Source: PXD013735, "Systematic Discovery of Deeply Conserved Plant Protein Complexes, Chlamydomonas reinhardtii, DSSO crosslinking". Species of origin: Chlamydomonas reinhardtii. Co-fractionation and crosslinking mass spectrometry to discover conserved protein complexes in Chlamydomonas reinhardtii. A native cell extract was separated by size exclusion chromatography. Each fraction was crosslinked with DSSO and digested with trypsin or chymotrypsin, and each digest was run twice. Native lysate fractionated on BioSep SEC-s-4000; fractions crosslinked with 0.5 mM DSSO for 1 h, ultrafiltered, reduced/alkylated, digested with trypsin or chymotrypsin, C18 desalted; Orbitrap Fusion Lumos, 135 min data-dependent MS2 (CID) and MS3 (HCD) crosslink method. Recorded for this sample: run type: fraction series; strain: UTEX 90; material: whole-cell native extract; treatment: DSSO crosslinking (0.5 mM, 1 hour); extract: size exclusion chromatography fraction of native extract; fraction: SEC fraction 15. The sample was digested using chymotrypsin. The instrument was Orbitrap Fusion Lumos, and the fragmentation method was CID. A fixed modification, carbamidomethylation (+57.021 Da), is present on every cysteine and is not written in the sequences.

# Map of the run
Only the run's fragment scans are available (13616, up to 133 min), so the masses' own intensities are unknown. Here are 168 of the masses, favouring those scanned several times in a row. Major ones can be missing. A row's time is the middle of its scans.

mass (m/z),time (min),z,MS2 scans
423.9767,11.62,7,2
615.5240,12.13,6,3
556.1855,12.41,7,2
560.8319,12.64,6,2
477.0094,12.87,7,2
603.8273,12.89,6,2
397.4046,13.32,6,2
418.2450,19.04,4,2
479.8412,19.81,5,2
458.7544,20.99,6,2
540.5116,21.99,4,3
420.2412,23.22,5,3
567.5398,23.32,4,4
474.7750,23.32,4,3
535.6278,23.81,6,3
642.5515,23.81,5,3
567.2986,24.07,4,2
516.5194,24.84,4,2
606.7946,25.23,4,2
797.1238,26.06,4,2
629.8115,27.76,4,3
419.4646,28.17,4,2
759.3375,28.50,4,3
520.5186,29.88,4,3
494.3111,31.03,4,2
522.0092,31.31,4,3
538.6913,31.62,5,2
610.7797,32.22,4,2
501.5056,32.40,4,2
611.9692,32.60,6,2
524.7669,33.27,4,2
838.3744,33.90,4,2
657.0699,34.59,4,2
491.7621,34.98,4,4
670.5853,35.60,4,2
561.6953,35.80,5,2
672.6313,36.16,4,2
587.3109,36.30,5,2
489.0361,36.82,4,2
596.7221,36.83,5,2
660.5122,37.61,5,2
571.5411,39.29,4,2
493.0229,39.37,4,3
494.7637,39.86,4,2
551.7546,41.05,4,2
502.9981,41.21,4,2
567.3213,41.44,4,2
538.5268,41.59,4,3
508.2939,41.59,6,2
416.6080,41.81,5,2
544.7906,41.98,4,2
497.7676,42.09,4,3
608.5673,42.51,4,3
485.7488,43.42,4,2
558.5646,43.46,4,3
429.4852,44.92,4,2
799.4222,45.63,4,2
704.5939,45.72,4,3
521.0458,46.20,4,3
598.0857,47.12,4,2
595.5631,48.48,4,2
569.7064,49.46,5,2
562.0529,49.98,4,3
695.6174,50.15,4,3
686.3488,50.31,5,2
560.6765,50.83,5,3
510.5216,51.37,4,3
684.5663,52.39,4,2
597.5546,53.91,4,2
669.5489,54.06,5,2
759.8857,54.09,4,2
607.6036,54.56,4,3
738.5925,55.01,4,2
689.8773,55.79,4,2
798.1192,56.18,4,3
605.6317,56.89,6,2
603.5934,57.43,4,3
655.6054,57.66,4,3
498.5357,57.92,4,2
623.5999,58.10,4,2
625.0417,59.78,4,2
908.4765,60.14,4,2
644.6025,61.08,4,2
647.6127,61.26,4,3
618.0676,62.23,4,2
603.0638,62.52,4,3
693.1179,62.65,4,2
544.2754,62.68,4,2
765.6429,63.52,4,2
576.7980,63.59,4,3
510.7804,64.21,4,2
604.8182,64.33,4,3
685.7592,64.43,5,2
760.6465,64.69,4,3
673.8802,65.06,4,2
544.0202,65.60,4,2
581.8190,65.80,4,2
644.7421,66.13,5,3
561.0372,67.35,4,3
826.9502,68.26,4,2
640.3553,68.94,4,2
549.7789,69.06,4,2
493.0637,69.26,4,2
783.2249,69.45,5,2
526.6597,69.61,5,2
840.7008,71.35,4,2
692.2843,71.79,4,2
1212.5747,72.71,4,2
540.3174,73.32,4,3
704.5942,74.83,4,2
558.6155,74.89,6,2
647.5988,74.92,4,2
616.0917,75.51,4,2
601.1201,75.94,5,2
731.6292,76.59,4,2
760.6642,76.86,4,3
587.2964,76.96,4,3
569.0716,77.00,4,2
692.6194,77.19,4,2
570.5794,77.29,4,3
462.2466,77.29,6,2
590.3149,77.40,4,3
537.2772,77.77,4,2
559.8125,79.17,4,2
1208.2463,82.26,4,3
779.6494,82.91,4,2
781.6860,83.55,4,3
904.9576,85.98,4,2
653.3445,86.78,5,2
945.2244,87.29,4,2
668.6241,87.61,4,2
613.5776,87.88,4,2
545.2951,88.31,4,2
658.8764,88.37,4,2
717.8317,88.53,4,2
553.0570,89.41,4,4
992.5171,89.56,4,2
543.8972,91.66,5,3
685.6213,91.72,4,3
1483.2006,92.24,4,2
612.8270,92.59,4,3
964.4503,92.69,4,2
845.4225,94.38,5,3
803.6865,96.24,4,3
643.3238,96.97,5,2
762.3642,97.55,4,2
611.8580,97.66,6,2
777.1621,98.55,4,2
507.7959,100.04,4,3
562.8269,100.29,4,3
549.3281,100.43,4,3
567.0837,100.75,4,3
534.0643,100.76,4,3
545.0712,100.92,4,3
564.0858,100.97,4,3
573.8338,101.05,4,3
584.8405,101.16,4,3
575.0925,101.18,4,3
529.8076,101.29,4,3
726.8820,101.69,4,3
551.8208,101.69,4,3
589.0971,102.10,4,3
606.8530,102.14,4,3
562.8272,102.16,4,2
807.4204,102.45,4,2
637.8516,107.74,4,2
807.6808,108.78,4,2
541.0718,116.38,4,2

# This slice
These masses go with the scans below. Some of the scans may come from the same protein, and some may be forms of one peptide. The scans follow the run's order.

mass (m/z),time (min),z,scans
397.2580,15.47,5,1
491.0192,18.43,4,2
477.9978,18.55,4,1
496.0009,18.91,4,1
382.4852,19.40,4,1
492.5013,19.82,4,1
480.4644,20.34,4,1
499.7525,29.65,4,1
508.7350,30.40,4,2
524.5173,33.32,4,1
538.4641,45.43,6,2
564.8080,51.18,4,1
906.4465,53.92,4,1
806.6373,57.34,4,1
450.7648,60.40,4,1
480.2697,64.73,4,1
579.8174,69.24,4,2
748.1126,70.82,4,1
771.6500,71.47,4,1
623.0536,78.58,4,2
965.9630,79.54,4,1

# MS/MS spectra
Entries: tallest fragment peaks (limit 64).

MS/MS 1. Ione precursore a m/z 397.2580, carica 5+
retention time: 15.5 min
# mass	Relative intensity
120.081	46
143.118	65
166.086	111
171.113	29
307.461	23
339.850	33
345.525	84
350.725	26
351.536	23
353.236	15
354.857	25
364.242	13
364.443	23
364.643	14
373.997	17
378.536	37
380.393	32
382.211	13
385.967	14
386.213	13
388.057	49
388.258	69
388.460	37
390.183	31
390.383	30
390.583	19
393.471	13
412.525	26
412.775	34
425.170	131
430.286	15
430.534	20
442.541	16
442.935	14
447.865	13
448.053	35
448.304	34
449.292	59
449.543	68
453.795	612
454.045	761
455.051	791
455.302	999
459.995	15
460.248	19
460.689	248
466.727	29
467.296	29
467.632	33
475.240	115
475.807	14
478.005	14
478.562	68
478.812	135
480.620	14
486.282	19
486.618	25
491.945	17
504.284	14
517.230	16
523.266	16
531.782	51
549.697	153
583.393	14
Proposed sequence: AVGVKKPAAKGAAKKKALVF
Assignment confidence: probable
Source protein: Large ribosomal subunit protein eL22 (CHLRE_07g357850v5, A8JI94)
Peaks accounted for: 455.30 = b(5) | 166.09 = y(1) | 143.12 = a(2) | 120.08 = imm(F) | 467.63 = y(14) 3+ isotope | 171.11 = b(2) | 467.30 = y(14) 3+ | 353.24 = y(6) 2+ | 475.81 = b(10) 2+ | 583.39 = b(6)

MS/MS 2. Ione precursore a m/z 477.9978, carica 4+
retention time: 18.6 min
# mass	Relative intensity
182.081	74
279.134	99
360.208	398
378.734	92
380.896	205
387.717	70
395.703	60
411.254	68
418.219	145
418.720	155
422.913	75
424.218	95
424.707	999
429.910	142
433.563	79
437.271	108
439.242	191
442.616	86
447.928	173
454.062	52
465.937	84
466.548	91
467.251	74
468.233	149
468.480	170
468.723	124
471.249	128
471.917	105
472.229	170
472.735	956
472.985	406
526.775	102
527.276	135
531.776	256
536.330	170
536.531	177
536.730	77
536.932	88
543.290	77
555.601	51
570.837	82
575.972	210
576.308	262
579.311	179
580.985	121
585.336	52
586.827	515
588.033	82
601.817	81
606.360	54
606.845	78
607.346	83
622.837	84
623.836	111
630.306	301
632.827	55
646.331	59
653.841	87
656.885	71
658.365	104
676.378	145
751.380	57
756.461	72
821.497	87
Proposed sequence: unassigned

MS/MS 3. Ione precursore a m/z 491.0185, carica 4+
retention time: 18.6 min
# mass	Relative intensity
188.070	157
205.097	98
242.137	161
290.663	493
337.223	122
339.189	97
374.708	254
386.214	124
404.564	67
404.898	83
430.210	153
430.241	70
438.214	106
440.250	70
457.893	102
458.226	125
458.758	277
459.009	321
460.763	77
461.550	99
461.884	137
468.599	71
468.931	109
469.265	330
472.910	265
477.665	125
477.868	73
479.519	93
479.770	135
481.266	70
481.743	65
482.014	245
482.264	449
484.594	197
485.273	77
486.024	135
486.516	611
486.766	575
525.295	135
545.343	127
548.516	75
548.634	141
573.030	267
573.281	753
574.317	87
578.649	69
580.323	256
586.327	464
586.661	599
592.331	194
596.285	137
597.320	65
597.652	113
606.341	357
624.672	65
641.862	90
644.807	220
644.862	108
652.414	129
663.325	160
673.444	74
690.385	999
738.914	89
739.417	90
Proposed sequence: ERAAREAKSSSDKVKLW
Assignment confidence: probable
Source protein: Uncharacterized protein (CHLRE_01g001100v5, A0A2K3E4N7)
Peaks accounted for: 486.52 = parent-H2O 4+ | 586.66 = b(16) 3+ isotope | 486.77 = parent-NH3 4+ | 586.33 = b(16) 3+ | 459.01 = y(16) 4+ isotope | 458.76 = y(16) 4+ | 472.91 = b(13) 3+ | 580.32 = y(10)-H2O 2+ | 644.81 = b(12) 2+ | 430.21 = b(12) 3+ | 548.63 = b(15) 3+ | 525.30 = y(9) 2+ | 545.34 = y(4) | 337.22 = y(5) 2+ | 205.10 = y(1) | 673.44 = y(5)

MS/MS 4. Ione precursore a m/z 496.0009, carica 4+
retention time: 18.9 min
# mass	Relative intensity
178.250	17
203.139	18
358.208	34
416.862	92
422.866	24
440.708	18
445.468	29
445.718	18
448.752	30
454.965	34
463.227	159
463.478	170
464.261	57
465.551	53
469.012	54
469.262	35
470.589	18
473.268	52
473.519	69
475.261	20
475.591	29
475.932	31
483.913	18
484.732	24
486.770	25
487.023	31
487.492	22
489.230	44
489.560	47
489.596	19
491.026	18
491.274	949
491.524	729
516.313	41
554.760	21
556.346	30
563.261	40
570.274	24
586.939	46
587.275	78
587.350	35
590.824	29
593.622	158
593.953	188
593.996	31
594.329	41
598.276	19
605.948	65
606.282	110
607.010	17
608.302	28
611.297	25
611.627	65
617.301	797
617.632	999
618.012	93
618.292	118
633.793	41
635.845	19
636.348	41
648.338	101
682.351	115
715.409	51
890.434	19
Proposed sequence: GHAGARSGGDLESAQAKNAAL
Assignment confidence: probable
Source protein: ATP citrate synthase (CHLRE_02g088600v5, A0A2K3E135)
Peaks accounted for: 617.63 = b(20) 3+ isotope | 617.30 = b(20) 3+ | 593.95 = b(19) 3+ isotope | 593.62 = b(19) 3+ | 465.55 = b(15) 3+ | 715.41 = y(7) | 489.56 = b(16) 3+ isotope | 489.23 = b(16) 3+ | 633.79 = b(14) 2+ | 516.31 = y(5) | 587.35 = y(6) | 358.21 = y(7) 2+ | 422.87 = b(14) 3+ | 554.76 = b(12) 2+ | 598.28 = b(13) 2+ | 203.14 = y(2)

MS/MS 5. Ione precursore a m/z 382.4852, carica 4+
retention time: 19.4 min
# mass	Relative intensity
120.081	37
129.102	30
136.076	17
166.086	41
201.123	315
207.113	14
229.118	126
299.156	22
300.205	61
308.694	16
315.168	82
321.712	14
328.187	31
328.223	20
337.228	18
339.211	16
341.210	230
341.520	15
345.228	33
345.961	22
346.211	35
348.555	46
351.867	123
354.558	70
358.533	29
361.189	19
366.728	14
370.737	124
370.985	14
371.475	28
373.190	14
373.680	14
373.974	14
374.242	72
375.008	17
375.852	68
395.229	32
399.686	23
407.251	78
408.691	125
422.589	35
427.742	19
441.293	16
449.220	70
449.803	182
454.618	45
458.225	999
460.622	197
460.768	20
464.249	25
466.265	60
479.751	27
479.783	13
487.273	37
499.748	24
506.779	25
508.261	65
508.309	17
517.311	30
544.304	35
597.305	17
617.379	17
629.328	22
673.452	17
Proposed sequence: FKRKLPKYATKF
Assignment confidence: confident
Source protein: ATP citrate synthase (CHLRE_02g088600v5, A0A2K3E135)
Peaks accounted for: 460.62 = y(11) 3+ | 449.80 = b(7) 2+ | 315.17 = y(5) 2+ | 354.56 = b(8) 3+ | 300.21 = b(7) 3+ | 466.27 = y(4) | 454.62 = b(11) 3+ | 166.09 = y(1) | 120.08 = imm(F) | 395.23 = y(3) | 464.25 = internal KYAT | 629.33 = y(5) | 328.22 = b(5)-H2O 2+ | 427.74 = y(7) 2+ | 337.23 = b(5) 2+ | 673.45 = b(5) | 617.38 = b(10) 2+ | 136.08 = imm(Y) | 441.29 = b(7)-NH3 2+

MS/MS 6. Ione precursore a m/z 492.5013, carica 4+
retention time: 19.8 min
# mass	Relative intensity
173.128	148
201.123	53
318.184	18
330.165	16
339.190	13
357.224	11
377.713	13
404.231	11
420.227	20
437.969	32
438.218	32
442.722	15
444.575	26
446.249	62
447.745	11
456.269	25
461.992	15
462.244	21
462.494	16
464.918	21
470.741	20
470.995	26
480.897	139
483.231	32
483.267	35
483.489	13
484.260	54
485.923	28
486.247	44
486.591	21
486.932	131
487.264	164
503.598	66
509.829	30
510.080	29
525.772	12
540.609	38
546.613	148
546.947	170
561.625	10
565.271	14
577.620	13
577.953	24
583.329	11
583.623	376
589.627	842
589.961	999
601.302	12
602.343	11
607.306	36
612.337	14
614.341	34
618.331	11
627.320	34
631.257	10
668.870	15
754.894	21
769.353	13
Proposed sequence: SLEEGDTKGERSRVEKF
Assignment confidence: probable
Source protein: Flagellar-associated protein 172 (FAP172, A0A0A1GYE8)
Peaks accounted for: 589.96 = y(15) 3+ isotope | 589.63 = y(15) 3+ | 546.95 = y(14) 3+ isotope | 173.13 = a(2) | 546.61 = y(14) 3+ | 503.60 = y(13) 3+ | 446.25 = y(11) 3+ | 201.12 = b(2) | 627.32 = y(16) 3+ | 471.00 = y(16) 4+ isotope | 754.89 = y(13) 2+ | 470.74 = y(16) 4+ | 330.17 = b(3) | 668.87 = y(11) 2+ | 601.30 = b(16) 3+ | 631.26 = b(6)

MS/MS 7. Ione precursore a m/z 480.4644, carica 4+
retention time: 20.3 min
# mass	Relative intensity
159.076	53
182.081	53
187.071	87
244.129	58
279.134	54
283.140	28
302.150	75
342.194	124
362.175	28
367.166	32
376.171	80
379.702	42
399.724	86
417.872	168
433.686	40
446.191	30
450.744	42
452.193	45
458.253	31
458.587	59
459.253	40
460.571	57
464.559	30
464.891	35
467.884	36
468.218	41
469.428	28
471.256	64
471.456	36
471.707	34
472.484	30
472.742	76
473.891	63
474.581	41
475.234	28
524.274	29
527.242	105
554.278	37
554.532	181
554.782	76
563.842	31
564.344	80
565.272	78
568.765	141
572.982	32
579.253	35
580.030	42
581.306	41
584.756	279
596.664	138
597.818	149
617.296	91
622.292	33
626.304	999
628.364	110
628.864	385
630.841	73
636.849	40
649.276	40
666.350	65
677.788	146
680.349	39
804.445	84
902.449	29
Proposed sequence: AVHGAEGEDGCKDAREAF
Assignment confidence: possible
Source protein: protein disulfide-isomerase (CHLRE_07g326600v5, A0A2K3DJK2), if the peptide is right
Peaks accounted for: 584.76 = y(10) 2+ | 677.79 = y(12) 2+ | 527.24 = y(9) 2+ | 376.17 = b(8) 2+ | 565.27 = b(6) | 452.19 = y(12) 3+ | 649.28 = y(11) 2+ | 433.69 = b(9) 2+ | 622.29 = b(7) | 367.17 = b(8)-H2O 2+ | 283.14 = b(6) 2+

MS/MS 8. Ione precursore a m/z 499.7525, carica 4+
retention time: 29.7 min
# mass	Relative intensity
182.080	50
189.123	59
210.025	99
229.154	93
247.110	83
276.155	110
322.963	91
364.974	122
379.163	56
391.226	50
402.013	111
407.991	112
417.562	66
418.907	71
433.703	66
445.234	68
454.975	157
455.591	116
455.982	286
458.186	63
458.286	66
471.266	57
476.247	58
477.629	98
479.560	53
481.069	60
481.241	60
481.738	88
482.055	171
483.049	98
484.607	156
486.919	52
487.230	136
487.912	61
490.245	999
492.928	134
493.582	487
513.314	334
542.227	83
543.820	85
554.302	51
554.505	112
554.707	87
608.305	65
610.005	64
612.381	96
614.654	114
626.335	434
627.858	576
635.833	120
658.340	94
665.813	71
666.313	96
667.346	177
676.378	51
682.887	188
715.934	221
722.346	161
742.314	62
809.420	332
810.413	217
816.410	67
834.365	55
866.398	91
Proposed sequence: no reliable match

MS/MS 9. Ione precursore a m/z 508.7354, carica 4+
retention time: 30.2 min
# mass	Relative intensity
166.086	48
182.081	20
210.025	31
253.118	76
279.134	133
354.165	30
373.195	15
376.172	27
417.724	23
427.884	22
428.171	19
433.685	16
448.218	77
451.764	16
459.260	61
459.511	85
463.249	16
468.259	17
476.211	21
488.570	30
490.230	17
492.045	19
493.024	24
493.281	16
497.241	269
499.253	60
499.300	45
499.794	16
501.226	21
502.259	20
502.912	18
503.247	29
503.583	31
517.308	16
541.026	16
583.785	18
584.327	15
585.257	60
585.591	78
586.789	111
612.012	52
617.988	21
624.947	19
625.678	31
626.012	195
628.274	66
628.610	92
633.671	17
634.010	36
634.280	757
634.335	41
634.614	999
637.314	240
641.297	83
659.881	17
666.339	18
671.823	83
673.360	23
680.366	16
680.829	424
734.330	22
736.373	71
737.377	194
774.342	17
Proposed sequence: AVHGAEGEDGCKDAREAFL
Assignment confidence: probable
Source protein: protein disulfide-isomerase (CHLRE_07g326600v5, A0A2K3DJK2)
Peaks accounted for: 634.61 = b(18) 3+ isotope | 634.28 = b(18) 3+ | 641.30 = y(11) 2+ | 585.59 = b(17) 3+ isotope | 585.26 = b(17) 3+ | 376.17 = b(8) 2+ | 734.33 = y(13) 2+ | 583.79 = y(10) 2+ | 433.69 = b(9) 2+

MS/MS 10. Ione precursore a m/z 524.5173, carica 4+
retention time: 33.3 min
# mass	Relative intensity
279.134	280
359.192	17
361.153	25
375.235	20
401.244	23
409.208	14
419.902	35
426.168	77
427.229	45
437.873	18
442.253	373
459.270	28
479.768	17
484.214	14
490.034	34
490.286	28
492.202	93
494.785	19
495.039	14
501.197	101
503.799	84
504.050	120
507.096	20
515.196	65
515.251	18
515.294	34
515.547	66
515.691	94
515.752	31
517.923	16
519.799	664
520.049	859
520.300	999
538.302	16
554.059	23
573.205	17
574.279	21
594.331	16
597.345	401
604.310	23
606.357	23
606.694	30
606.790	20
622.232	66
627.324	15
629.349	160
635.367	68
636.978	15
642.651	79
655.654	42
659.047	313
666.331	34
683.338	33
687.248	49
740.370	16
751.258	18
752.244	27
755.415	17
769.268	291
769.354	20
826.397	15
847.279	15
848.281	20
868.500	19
Proposed sequence: no reliable match

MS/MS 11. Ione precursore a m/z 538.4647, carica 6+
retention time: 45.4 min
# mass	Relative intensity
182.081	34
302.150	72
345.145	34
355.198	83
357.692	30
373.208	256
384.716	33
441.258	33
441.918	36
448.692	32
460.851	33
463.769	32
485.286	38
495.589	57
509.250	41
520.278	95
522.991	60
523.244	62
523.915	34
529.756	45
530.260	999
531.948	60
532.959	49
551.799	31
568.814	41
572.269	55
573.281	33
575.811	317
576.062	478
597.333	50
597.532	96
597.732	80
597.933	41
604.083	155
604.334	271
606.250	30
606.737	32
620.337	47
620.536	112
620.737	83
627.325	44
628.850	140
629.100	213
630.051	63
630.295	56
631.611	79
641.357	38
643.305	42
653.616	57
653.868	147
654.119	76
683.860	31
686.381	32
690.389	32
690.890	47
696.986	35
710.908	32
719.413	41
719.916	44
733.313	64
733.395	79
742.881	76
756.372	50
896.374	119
Proposed sequence: KDNKEVVLPPISNRREVDFGPGVGRKGVY
Assignment confidence: possible
Source protein: Saccharopine dehydrogenase NADP binding domain-containing protein (CHLRE_16g666050v5, A8JF72), if the peptide is right
Peaks accounted for: 568.81 = y(11) 2+ | 182.08 = y(1) | 463.77 = b(8) 2+ | 357.69 = b(6) 2+

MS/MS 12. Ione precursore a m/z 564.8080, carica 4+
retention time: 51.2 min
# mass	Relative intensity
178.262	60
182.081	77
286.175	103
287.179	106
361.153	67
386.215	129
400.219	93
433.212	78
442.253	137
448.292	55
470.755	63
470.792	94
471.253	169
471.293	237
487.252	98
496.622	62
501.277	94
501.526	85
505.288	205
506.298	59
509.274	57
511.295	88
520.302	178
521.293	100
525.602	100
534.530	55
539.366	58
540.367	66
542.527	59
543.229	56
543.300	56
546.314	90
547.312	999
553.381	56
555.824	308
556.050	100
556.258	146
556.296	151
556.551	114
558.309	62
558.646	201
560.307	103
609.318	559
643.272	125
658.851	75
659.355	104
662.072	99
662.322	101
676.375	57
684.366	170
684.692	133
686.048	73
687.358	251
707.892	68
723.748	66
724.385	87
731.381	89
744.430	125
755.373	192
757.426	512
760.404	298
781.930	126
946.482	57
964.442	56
Proposed sequence: ARIVLENSGVAEPQNIRDKF
Assignment confidence: probable
Source protein: CobW/HypB/UreG nucleotide-binding domain-containing protein (CHLRE_09g407016v5, A0A2K3DFB7)
Peaks accounted for: 547.31 = b(11)-NH3 2+ | 609.32 = y(10) 2+ | 555.82 = b(11) 2+ | 687.36 = y(12) 2+ | 520.30 = b(10) 2+ | 442.25 = b(8) 2+ | 659.36 = y(11) 2+ isotope | 560.31 = parent-H2O 4+ | 525.60 = y(14) 3+ | 511.30 = b(10)-H2O 2+ | 724.39 = b(14)-NH3 2+ | 658.85 = y(11) 2+ | 470.76 = b(9) 2+ | 509.27 = y(8) 2+ | 553.38 = b(5)

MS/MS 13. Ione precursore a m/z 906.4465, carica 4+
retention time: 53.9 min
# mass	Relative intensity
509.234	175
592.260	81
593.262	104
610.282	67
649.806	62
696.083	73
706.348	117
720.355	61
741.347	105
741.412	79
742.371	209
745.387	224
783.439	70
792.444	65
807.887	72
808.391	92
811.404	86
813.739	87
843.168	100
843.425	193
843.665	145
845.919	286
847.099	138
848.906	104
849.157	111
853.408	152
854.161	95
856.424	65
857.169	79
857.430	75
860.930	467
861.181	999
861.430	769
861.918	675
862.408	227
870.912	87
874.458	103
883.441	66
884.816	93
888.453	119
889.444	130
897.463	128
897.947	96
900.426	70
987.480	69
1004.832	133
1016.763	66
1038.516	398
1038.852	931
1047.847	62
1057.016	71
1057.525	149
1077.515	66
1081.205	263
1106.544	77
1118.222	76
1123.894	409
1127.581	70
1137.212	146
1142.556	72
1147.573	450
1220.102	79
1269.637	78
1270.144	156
Proposed sequence: VIPAQGTRDDNMIVVN(deam)VGAQSTRDGAM(ox)KATGAQAY
Assignment confidence: possible
Source protein: Autolysin (P31178), if the peptide is right
Peaks accounted for: 1038.85 = b(30) 3+ | 509.23 = y(5) | 1270.14 = b(24) 2+ | 853.41 = y(33) 4+ | 1057.53 = y(21) 2+ isotope | 847.10 = b(24) 3+ | 706.35 = b(13) 2+ | 593.26 = y(6)-NH3 | 1220.10 = y(24)-NH3 2+ | 1106.54 = y(22) 2+ | 857.43 = y(25) 3+ | 1057.02 = y(21) 2+ | 900.43 = y(18) 2+ | 610.28 = y(6) | 649.81 = b(12) 2+

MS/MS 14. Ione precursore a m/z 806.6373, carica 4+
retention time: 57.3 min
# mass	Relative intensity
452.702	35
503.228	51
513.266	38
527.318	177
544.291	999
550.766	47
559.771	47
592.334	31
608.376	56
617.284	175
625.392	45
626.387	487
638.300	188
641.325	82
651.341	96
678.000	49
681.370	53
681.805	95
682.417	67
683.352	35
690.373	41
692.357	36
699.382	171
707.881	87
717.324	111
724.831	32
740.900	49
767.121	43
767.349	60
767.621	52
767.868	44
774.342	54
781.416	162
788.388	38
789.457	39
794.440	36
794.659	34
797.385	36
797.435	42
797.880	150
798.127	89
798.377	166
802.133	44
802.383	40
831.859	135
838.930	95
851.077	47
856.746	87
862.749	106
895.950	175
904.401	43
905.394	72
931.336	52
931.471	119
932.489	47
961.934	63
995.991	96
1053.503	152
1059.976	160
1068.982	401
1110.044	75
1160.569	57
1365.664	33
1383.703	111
Proposed sequence: SAHARDEHTLDEANDFIVDPAARAANRNF
Assignment confidence: confident
Source protein: Lipoxygenase (CHLRE_12g512300v5, A0A2K3D2I6)
Peaks accounted for: 544.29 = y(10) 2+ | 1068.98 = b(19) 2+ | 638.30 = b(6) | 617.28 = b(11) 2+ | 895.95 = y(16) 2+ | 781.42 = y(14) 2+ | 1059.98 = b(19)-H2O 2+ | 1053.50 = y(19) 2+ | 831.86 = b(15) 2+ | 931.47 = y(17) 2+ | 717.32 = b(13) 2+ | 862.75 = y(23) 3+ | 995.99 = y(18) 2+ | 651.34 = y(12) 2+ | 838.93 = y(15) 2+ | 681.81 = b(12) 2+ | 707.88 = y(13) 2+ | 1110.04 = y(20) 2+ | 905.39 = b(16) 2+ | 961.93 = b(17) 2+ | 767.35 = b(7) | 1160.57 = y(21) 2+ | 774.34 = b(14) 2+ | 503.23 = b(9) 2+ | 550.77 = b(10)-H2O 2+ | 559.77 = b(10) 2+ | 802.13 = parent-H2O 4+ | 904.40 = b(8) | 767.12 = y(27) 4+ | 802.38 = parent-NH3 4+ | 452.70 = b(8) 2+

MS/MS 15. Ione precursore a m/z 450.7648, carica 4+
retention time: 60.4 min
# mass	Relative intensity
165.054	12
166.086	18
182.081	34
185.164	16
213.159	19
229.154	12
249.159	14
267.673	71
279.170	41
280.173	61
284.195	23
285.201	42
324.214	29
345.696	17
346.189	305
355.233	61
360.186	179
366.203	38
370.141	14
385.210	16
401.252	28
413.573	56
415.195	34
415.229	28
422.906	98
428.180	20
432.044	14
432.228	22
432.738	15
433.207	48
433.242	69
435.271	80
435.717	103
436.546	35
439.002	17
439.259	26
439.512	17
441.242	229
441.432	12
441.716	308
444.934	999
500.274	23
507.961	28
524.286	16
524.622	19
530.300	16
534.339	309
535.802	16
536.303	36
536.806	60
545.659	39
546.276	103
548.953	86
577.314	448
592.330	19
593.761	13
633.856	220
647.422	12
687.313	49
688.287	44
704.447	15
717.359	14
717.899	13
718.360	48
Proposed sequence: INTAKKDEVPGIVRLF
Assignment confidence: likely
Also possible: AERLLVLEGDGLVRLF [unlikely]
Source protein: PUM-HD domain-containing protein (CHLRE_12g528950v5, A0A2K3D4N6), if the peptide is right
Peaks accounted for (top candidate): 577.31 = b(11) 2+ | 534.34 = y(4) | 633.86 = b(12) 2+ | 422.91 = b(12) 3+ | 435.27 = y(3) | 267.67 = y(4) 2+ | 279.17 = y(2) | 545.66 = b(15) 3+ | 366.20 = b(10) 3+ | 324.21 = y(5) 2+ | 415.23 = internal NTAK | 507.96 = b(14) 3+ | 401.25 = y(7) 2+ | 500.27 = b(9) 2+ | 166.09 = y(1) | 385.21 = b(11) 3+ | 704.45 = y(6) | 647.42 = y(5)

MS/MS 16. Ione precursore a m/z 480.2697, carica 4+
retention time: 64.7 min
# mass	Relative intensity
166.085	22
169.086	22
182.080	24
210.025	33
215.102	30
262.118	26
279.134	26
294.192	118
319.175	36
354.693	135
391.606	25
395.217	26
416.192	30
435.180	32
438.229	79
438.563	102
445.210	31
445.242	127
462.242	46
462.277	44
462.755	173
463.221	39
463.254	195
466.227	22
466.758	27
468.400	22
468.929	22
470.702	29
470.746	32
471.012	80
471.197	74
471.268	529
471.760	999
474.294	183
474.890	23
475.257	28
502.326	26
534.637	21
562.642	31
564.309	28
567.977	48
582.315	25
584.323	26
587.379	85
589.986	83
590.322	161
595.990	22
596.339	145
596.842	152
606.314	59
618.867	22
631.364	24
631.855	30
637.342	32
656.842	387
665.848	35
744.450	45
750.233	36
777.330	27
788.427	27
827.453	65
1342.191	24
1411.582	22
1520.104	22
Proposed sequence: EGLRQAAPHLAGELDKVL with an M+1 precursor
Assignment confidence: probable
Source protein: Flagellar-associated protein 172 (FAP172, A0A0A1GYE8)
Peaks accounted for: 656.84 = b(13)-H2O 2+ | 474.29 = y(4) | 596.84 = y(11) 2+ isotope | 596.34 = y(11) 2+ | 354.69 = b(7)-H2O 2+ | 294.19 = y(5) 2+ | 587.38 = y(5) | 827.45 = y(8)-NH3 | 319.18 = b(6)-H2O 2+ | 665.85 = b(13) 2+ | 637.34 = b(6)-H2O | 631.86 = y(12) 2+ | 564.31 = b(11)-NH3 2+ | 584.32 = b(5) | 595.99 = b(17) 3+

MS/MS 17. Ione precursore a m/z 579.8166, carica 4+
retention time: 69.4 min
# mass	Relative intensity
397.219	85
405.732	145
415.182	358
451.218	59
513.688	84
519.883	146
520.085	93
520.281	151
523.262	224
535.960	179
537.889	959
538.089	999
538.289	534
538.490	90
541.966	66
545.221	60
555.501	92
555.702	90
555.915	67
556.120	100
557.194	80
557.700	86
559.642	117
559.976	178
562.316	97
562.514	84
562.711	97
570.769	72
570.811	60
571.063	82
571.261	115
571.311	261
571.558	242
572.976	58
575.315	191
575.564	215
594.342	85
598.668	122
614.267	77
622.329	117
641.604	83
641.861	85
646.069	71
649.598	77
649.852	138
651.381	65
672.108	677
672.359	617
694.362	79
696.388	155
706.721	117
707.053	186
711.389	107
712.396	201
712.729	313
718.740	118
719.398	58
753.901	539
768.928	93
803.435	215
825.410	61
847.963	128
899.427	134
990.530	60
Proposed sequence: RAIANGQVDGFPPKDVLRTVY
Assignment confidence: probable
Source protein: Elongation factor 3 (CHLRE_04g222700v5, A8ISZ1)
Peaks accounted for: 753.90 = y(13) 2+ | 712.73 = b(20) 3+ isotope | 575.56 = parent-NH3 4+ | 803.44 = y(14) 2+ | 712.40 = b(20) 3+ | 575.32 = parent-H2O 4+ | 535.96 = y(14) 3+ | 696.39 = y(12) 2+ | 405.73 = b(8) 2+ | 711.39 = b(7) | 397.22 = b(8)-NH3 2+ | 594.34 = y(10) 2+ | 694.36 = b(7)-NH3 | 651.38 = y(5)

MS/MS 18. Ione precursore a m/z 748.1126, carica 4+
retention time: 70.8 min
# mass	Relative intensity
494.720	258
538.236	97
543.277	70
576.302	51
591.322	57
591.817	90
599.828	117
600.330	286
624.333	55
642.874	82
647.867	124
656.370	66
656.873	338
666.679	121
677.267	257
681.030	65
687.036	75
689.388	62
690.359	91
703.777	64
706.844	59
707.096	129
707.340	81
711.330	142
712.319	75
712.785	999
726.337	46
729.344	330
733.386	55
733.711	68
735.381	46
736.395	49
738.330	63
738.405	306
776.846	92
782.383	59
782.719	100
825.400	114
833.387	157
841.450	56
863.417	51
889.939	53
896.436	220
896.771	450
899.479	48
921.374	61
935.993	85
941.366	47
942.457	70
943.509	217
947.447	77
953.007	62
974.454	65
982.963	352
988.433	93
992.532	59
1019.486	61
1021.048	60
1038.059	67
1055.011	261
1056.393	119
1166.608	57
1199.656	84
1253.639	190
Proposed sequence: EAQKRETRAALETLAEAEAEM(ox)ENVHF
Assignment confidence: probable
Source protein: Flagellar-associated protein 172 (FAP172, A0A0A1GYE8)
Peaks accounted for: 896.77 = b(24) 3+ isotope | 896.44 = b(24) 3+ | 666.68 = b(18) 3+ | 825.40 = b(22) 3+ | 782.72 = b(21) 3+ isotope | 690.36 = b(19) 3+ | 921.37 = y(7) | 782.38 = b(21) 3+ | 863.42 = b(23) 3+ | 899.48 = b(16) 2+

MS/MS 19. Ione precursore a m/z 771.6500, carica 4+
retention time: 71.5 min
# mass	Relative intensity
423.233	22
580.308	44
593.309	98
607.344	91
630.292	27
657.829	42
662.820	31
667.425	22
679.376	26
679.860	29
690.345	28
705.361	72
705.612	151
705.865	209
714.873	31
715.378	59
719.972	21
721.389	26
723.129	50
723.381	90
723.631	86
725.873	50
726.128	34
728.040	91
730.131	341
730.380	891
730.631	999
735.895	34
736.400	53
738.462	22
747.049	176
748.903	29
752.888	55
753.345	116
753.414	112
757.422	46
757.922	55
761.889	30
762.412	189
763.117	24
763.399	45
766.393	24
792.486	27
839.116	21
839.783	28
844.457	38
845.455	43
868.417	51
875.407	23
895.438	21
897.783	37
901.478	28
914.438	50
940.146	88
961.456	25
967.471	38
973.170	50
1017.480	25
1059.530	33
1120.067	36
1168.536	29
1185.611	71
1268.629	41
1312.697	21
Proposed sequence: no confident match

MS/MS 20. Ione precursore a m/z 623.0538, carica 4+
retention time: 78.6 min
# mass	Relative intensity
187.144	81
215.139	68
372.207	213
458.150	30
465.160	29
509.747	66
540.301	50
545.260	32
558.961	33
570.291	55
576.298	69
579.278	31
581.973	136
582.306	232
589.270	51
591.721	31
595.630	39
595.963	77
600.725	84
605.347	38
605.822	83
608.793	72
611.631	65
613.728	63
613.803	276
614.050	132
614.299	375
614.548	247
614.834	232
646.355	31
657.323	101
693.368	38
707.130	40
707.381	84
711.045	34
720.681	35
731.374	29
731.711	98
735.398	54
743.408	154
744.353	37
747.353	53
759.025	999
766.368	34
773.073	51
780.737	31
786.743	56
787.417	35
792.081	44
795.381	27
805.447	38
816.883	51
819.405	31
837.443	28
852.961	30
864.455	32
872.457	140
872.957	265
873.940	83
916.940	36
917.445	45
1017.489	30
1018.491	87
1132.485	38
Proposed sequence: TIDCSKPVEDKIMDISSFEKF
Assignment confidence: probable
Source protein: Large ribosomal subunit protein eL22 (CHLRE_07g357850v5, A8JI94)
Peaks accounted for: 759.03 = y(19) 3+ | 657.32 = y(5) | 187.14 = a(2) | 595.96 = y(15) 3+ isotope | 608.79 = y(10) 2+ | 215.14 = b(2) | 611.63 = b(16) 3+ | 570.29 = y(4) | 816.88 = b(14) 2+ | 917.45 = b(16) 2+ isotope | 595.63 = y(15) 3+ | 744.35 = y(6) | 916.94 = b(16) 2+ | 720.68 = y(18) 3+

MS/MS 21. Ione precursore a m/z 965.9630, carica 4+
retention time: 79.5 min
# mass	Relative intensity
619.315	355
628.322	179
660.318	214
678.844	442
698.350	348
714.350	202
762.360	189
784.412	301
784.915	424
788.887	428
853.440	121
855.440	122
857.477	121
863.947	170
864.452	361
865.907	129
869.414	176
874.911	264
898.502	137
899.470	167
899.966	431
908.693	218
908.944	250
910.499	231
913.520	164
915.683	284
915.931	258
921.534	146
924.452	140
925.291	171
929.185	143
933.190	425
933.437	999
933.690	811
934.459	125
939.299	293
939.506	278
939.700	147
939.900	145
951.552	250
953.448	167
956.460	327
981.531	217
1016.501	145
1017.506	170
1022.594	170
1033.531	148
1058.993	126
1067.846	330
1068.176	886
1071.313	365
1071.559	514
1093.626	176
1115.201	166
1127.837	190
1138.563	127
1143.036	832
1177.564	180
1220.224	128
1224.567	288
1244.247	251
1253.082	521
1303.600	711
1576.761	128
Proposed sequence: QILCPQTIDSVTGYPM(ox)DDPRCNVPRATVAAGEEAL
Assignment confidence: possible
Source protein: Autolysin (P31178), if the peptide is right
Peaks accounted for: 1068.18 = b(28) 3+ isotope | 1143.04 = y(21) 2+ | 1303.60 = y(24) 2+ | 1253.08 = y(23) 2+ | 1067.85 = b(28) 3+ | 1224.57 = y(22) 2+ | 660.32 = y(7) | 762.36 = y(21) 3+ | 869.41 = y(24) 3+ | 1115.20 = b(30) 3+ | 1576.76 = b(14) | 1220.22 = b(33) 3+ | 1138.56 = b(10)-H2O

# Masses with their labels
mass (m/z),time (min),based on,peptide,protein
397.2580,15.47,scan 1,AVGVKKPAAKGAAKKKALVF,Large ribosomal subunit protein eL22 (A8JI94)
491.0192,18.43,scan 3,ERAAREAKSSSDKVKLW,Uncharacterized protein (A0A2K3E4N7)
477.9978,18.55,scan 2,unlabelled,-
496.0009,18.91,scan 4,GHAGARSGGDLESAQAKNAAL,ATP citrate synthase (A0A2K3E135)
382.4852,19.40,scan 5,FKRKLPKYATKF,ATP citrate synthase (A0A2K3E135)
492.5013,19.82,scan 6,SLEEGDTKGERSRVEKF,FAP172
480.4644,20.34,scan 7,AVHGAEGEDGCKDAREAF (uncertain),"protein disulfide-isomerase (A0A2K3DJK2), if the peptide is right"
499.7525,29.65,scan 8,unlabelled,-
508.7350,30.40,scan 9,AVHGAEGEDGCKDAREAFL,protein disulfide-isomerase (A0A2K3DJK2)
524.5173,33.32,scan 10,unlabelled,-
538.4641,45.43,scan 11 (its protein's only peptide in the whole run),KDNKEVVLPPISNRREVDFGPGVGRKGVY (uncertain),"Saccharopine dehydrogenase NADP binding domain-containing protein (A8JF72), if the peptide is right (rests on one peptide)"
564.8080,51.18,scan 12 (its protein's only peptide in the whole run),ARIVLENSGVAEPQNIRDKF,CobW/HypB/UreG nucleotide-binding domain-containing protein (A0A2K3DFB7) (rests on one peptide)
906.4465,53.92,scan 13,VIPAQGTRDDNMIVVN(deam)VGAQSTRDGAM(ox)KATGAQAY (uncertain),"Autolysin (P31178), if the peptide is right"
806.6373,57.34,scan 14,SAHARDEHTLDEANDFIVDPAARAANRNF,Lipoxygenase (A0A2K3D2I6)
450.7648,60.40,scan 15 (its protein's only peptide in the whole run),INTAKKDEVPGIVRLF (uncertain),"PUM-HD domain-containing protein (A0A2K3D4N6), if the peptide is right (rests on one peptide)"
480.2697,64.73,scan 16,EGLRQAAPHLAGELDKVL with an M+1 precursor,FAP172
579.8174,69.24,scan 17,RAIANGQVDGFPPKDVLRTVY,Elongation factor 3 (A8ISZ1)
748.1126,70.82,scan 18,EAQKRETRAALETLAEAEAEM(ox)ENVHF,FAP172
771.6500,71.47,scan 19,unlabelled,-
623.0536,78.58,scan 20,TIDCSKPVEDKIMDISSFEKF,Large ribosomal subunit protein eL22 (A8JI94)
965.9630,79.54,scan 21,QILCPQTIDSVTGYPM(ox)DDPRCNVPRATVAAGEEAL (uncertain),"Autolysin (P31178), if the peptide is right"

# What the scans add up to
- Scans 1 and 20: 2 peptides of Large ribosomal subunit protein eL22 (CHLRE_07g357850v5, A8JI94). These scans cover residues 2-42 of its 127 residues.
- Scans 4 and 5: 2 peptides of ATP citrate synthase (CHLRE_02g088600v5, A0A2K3E135). These scans cover residues 272-292 and 391-402 of its 608 residues.
- Scans 6, 16 and 18: 3 peptides of Flagellar-associated protein 172 (FAP172, A0A0A1GYE8). These scans cover residues 118-134, 209-234 and 879-896 of its 904 residues.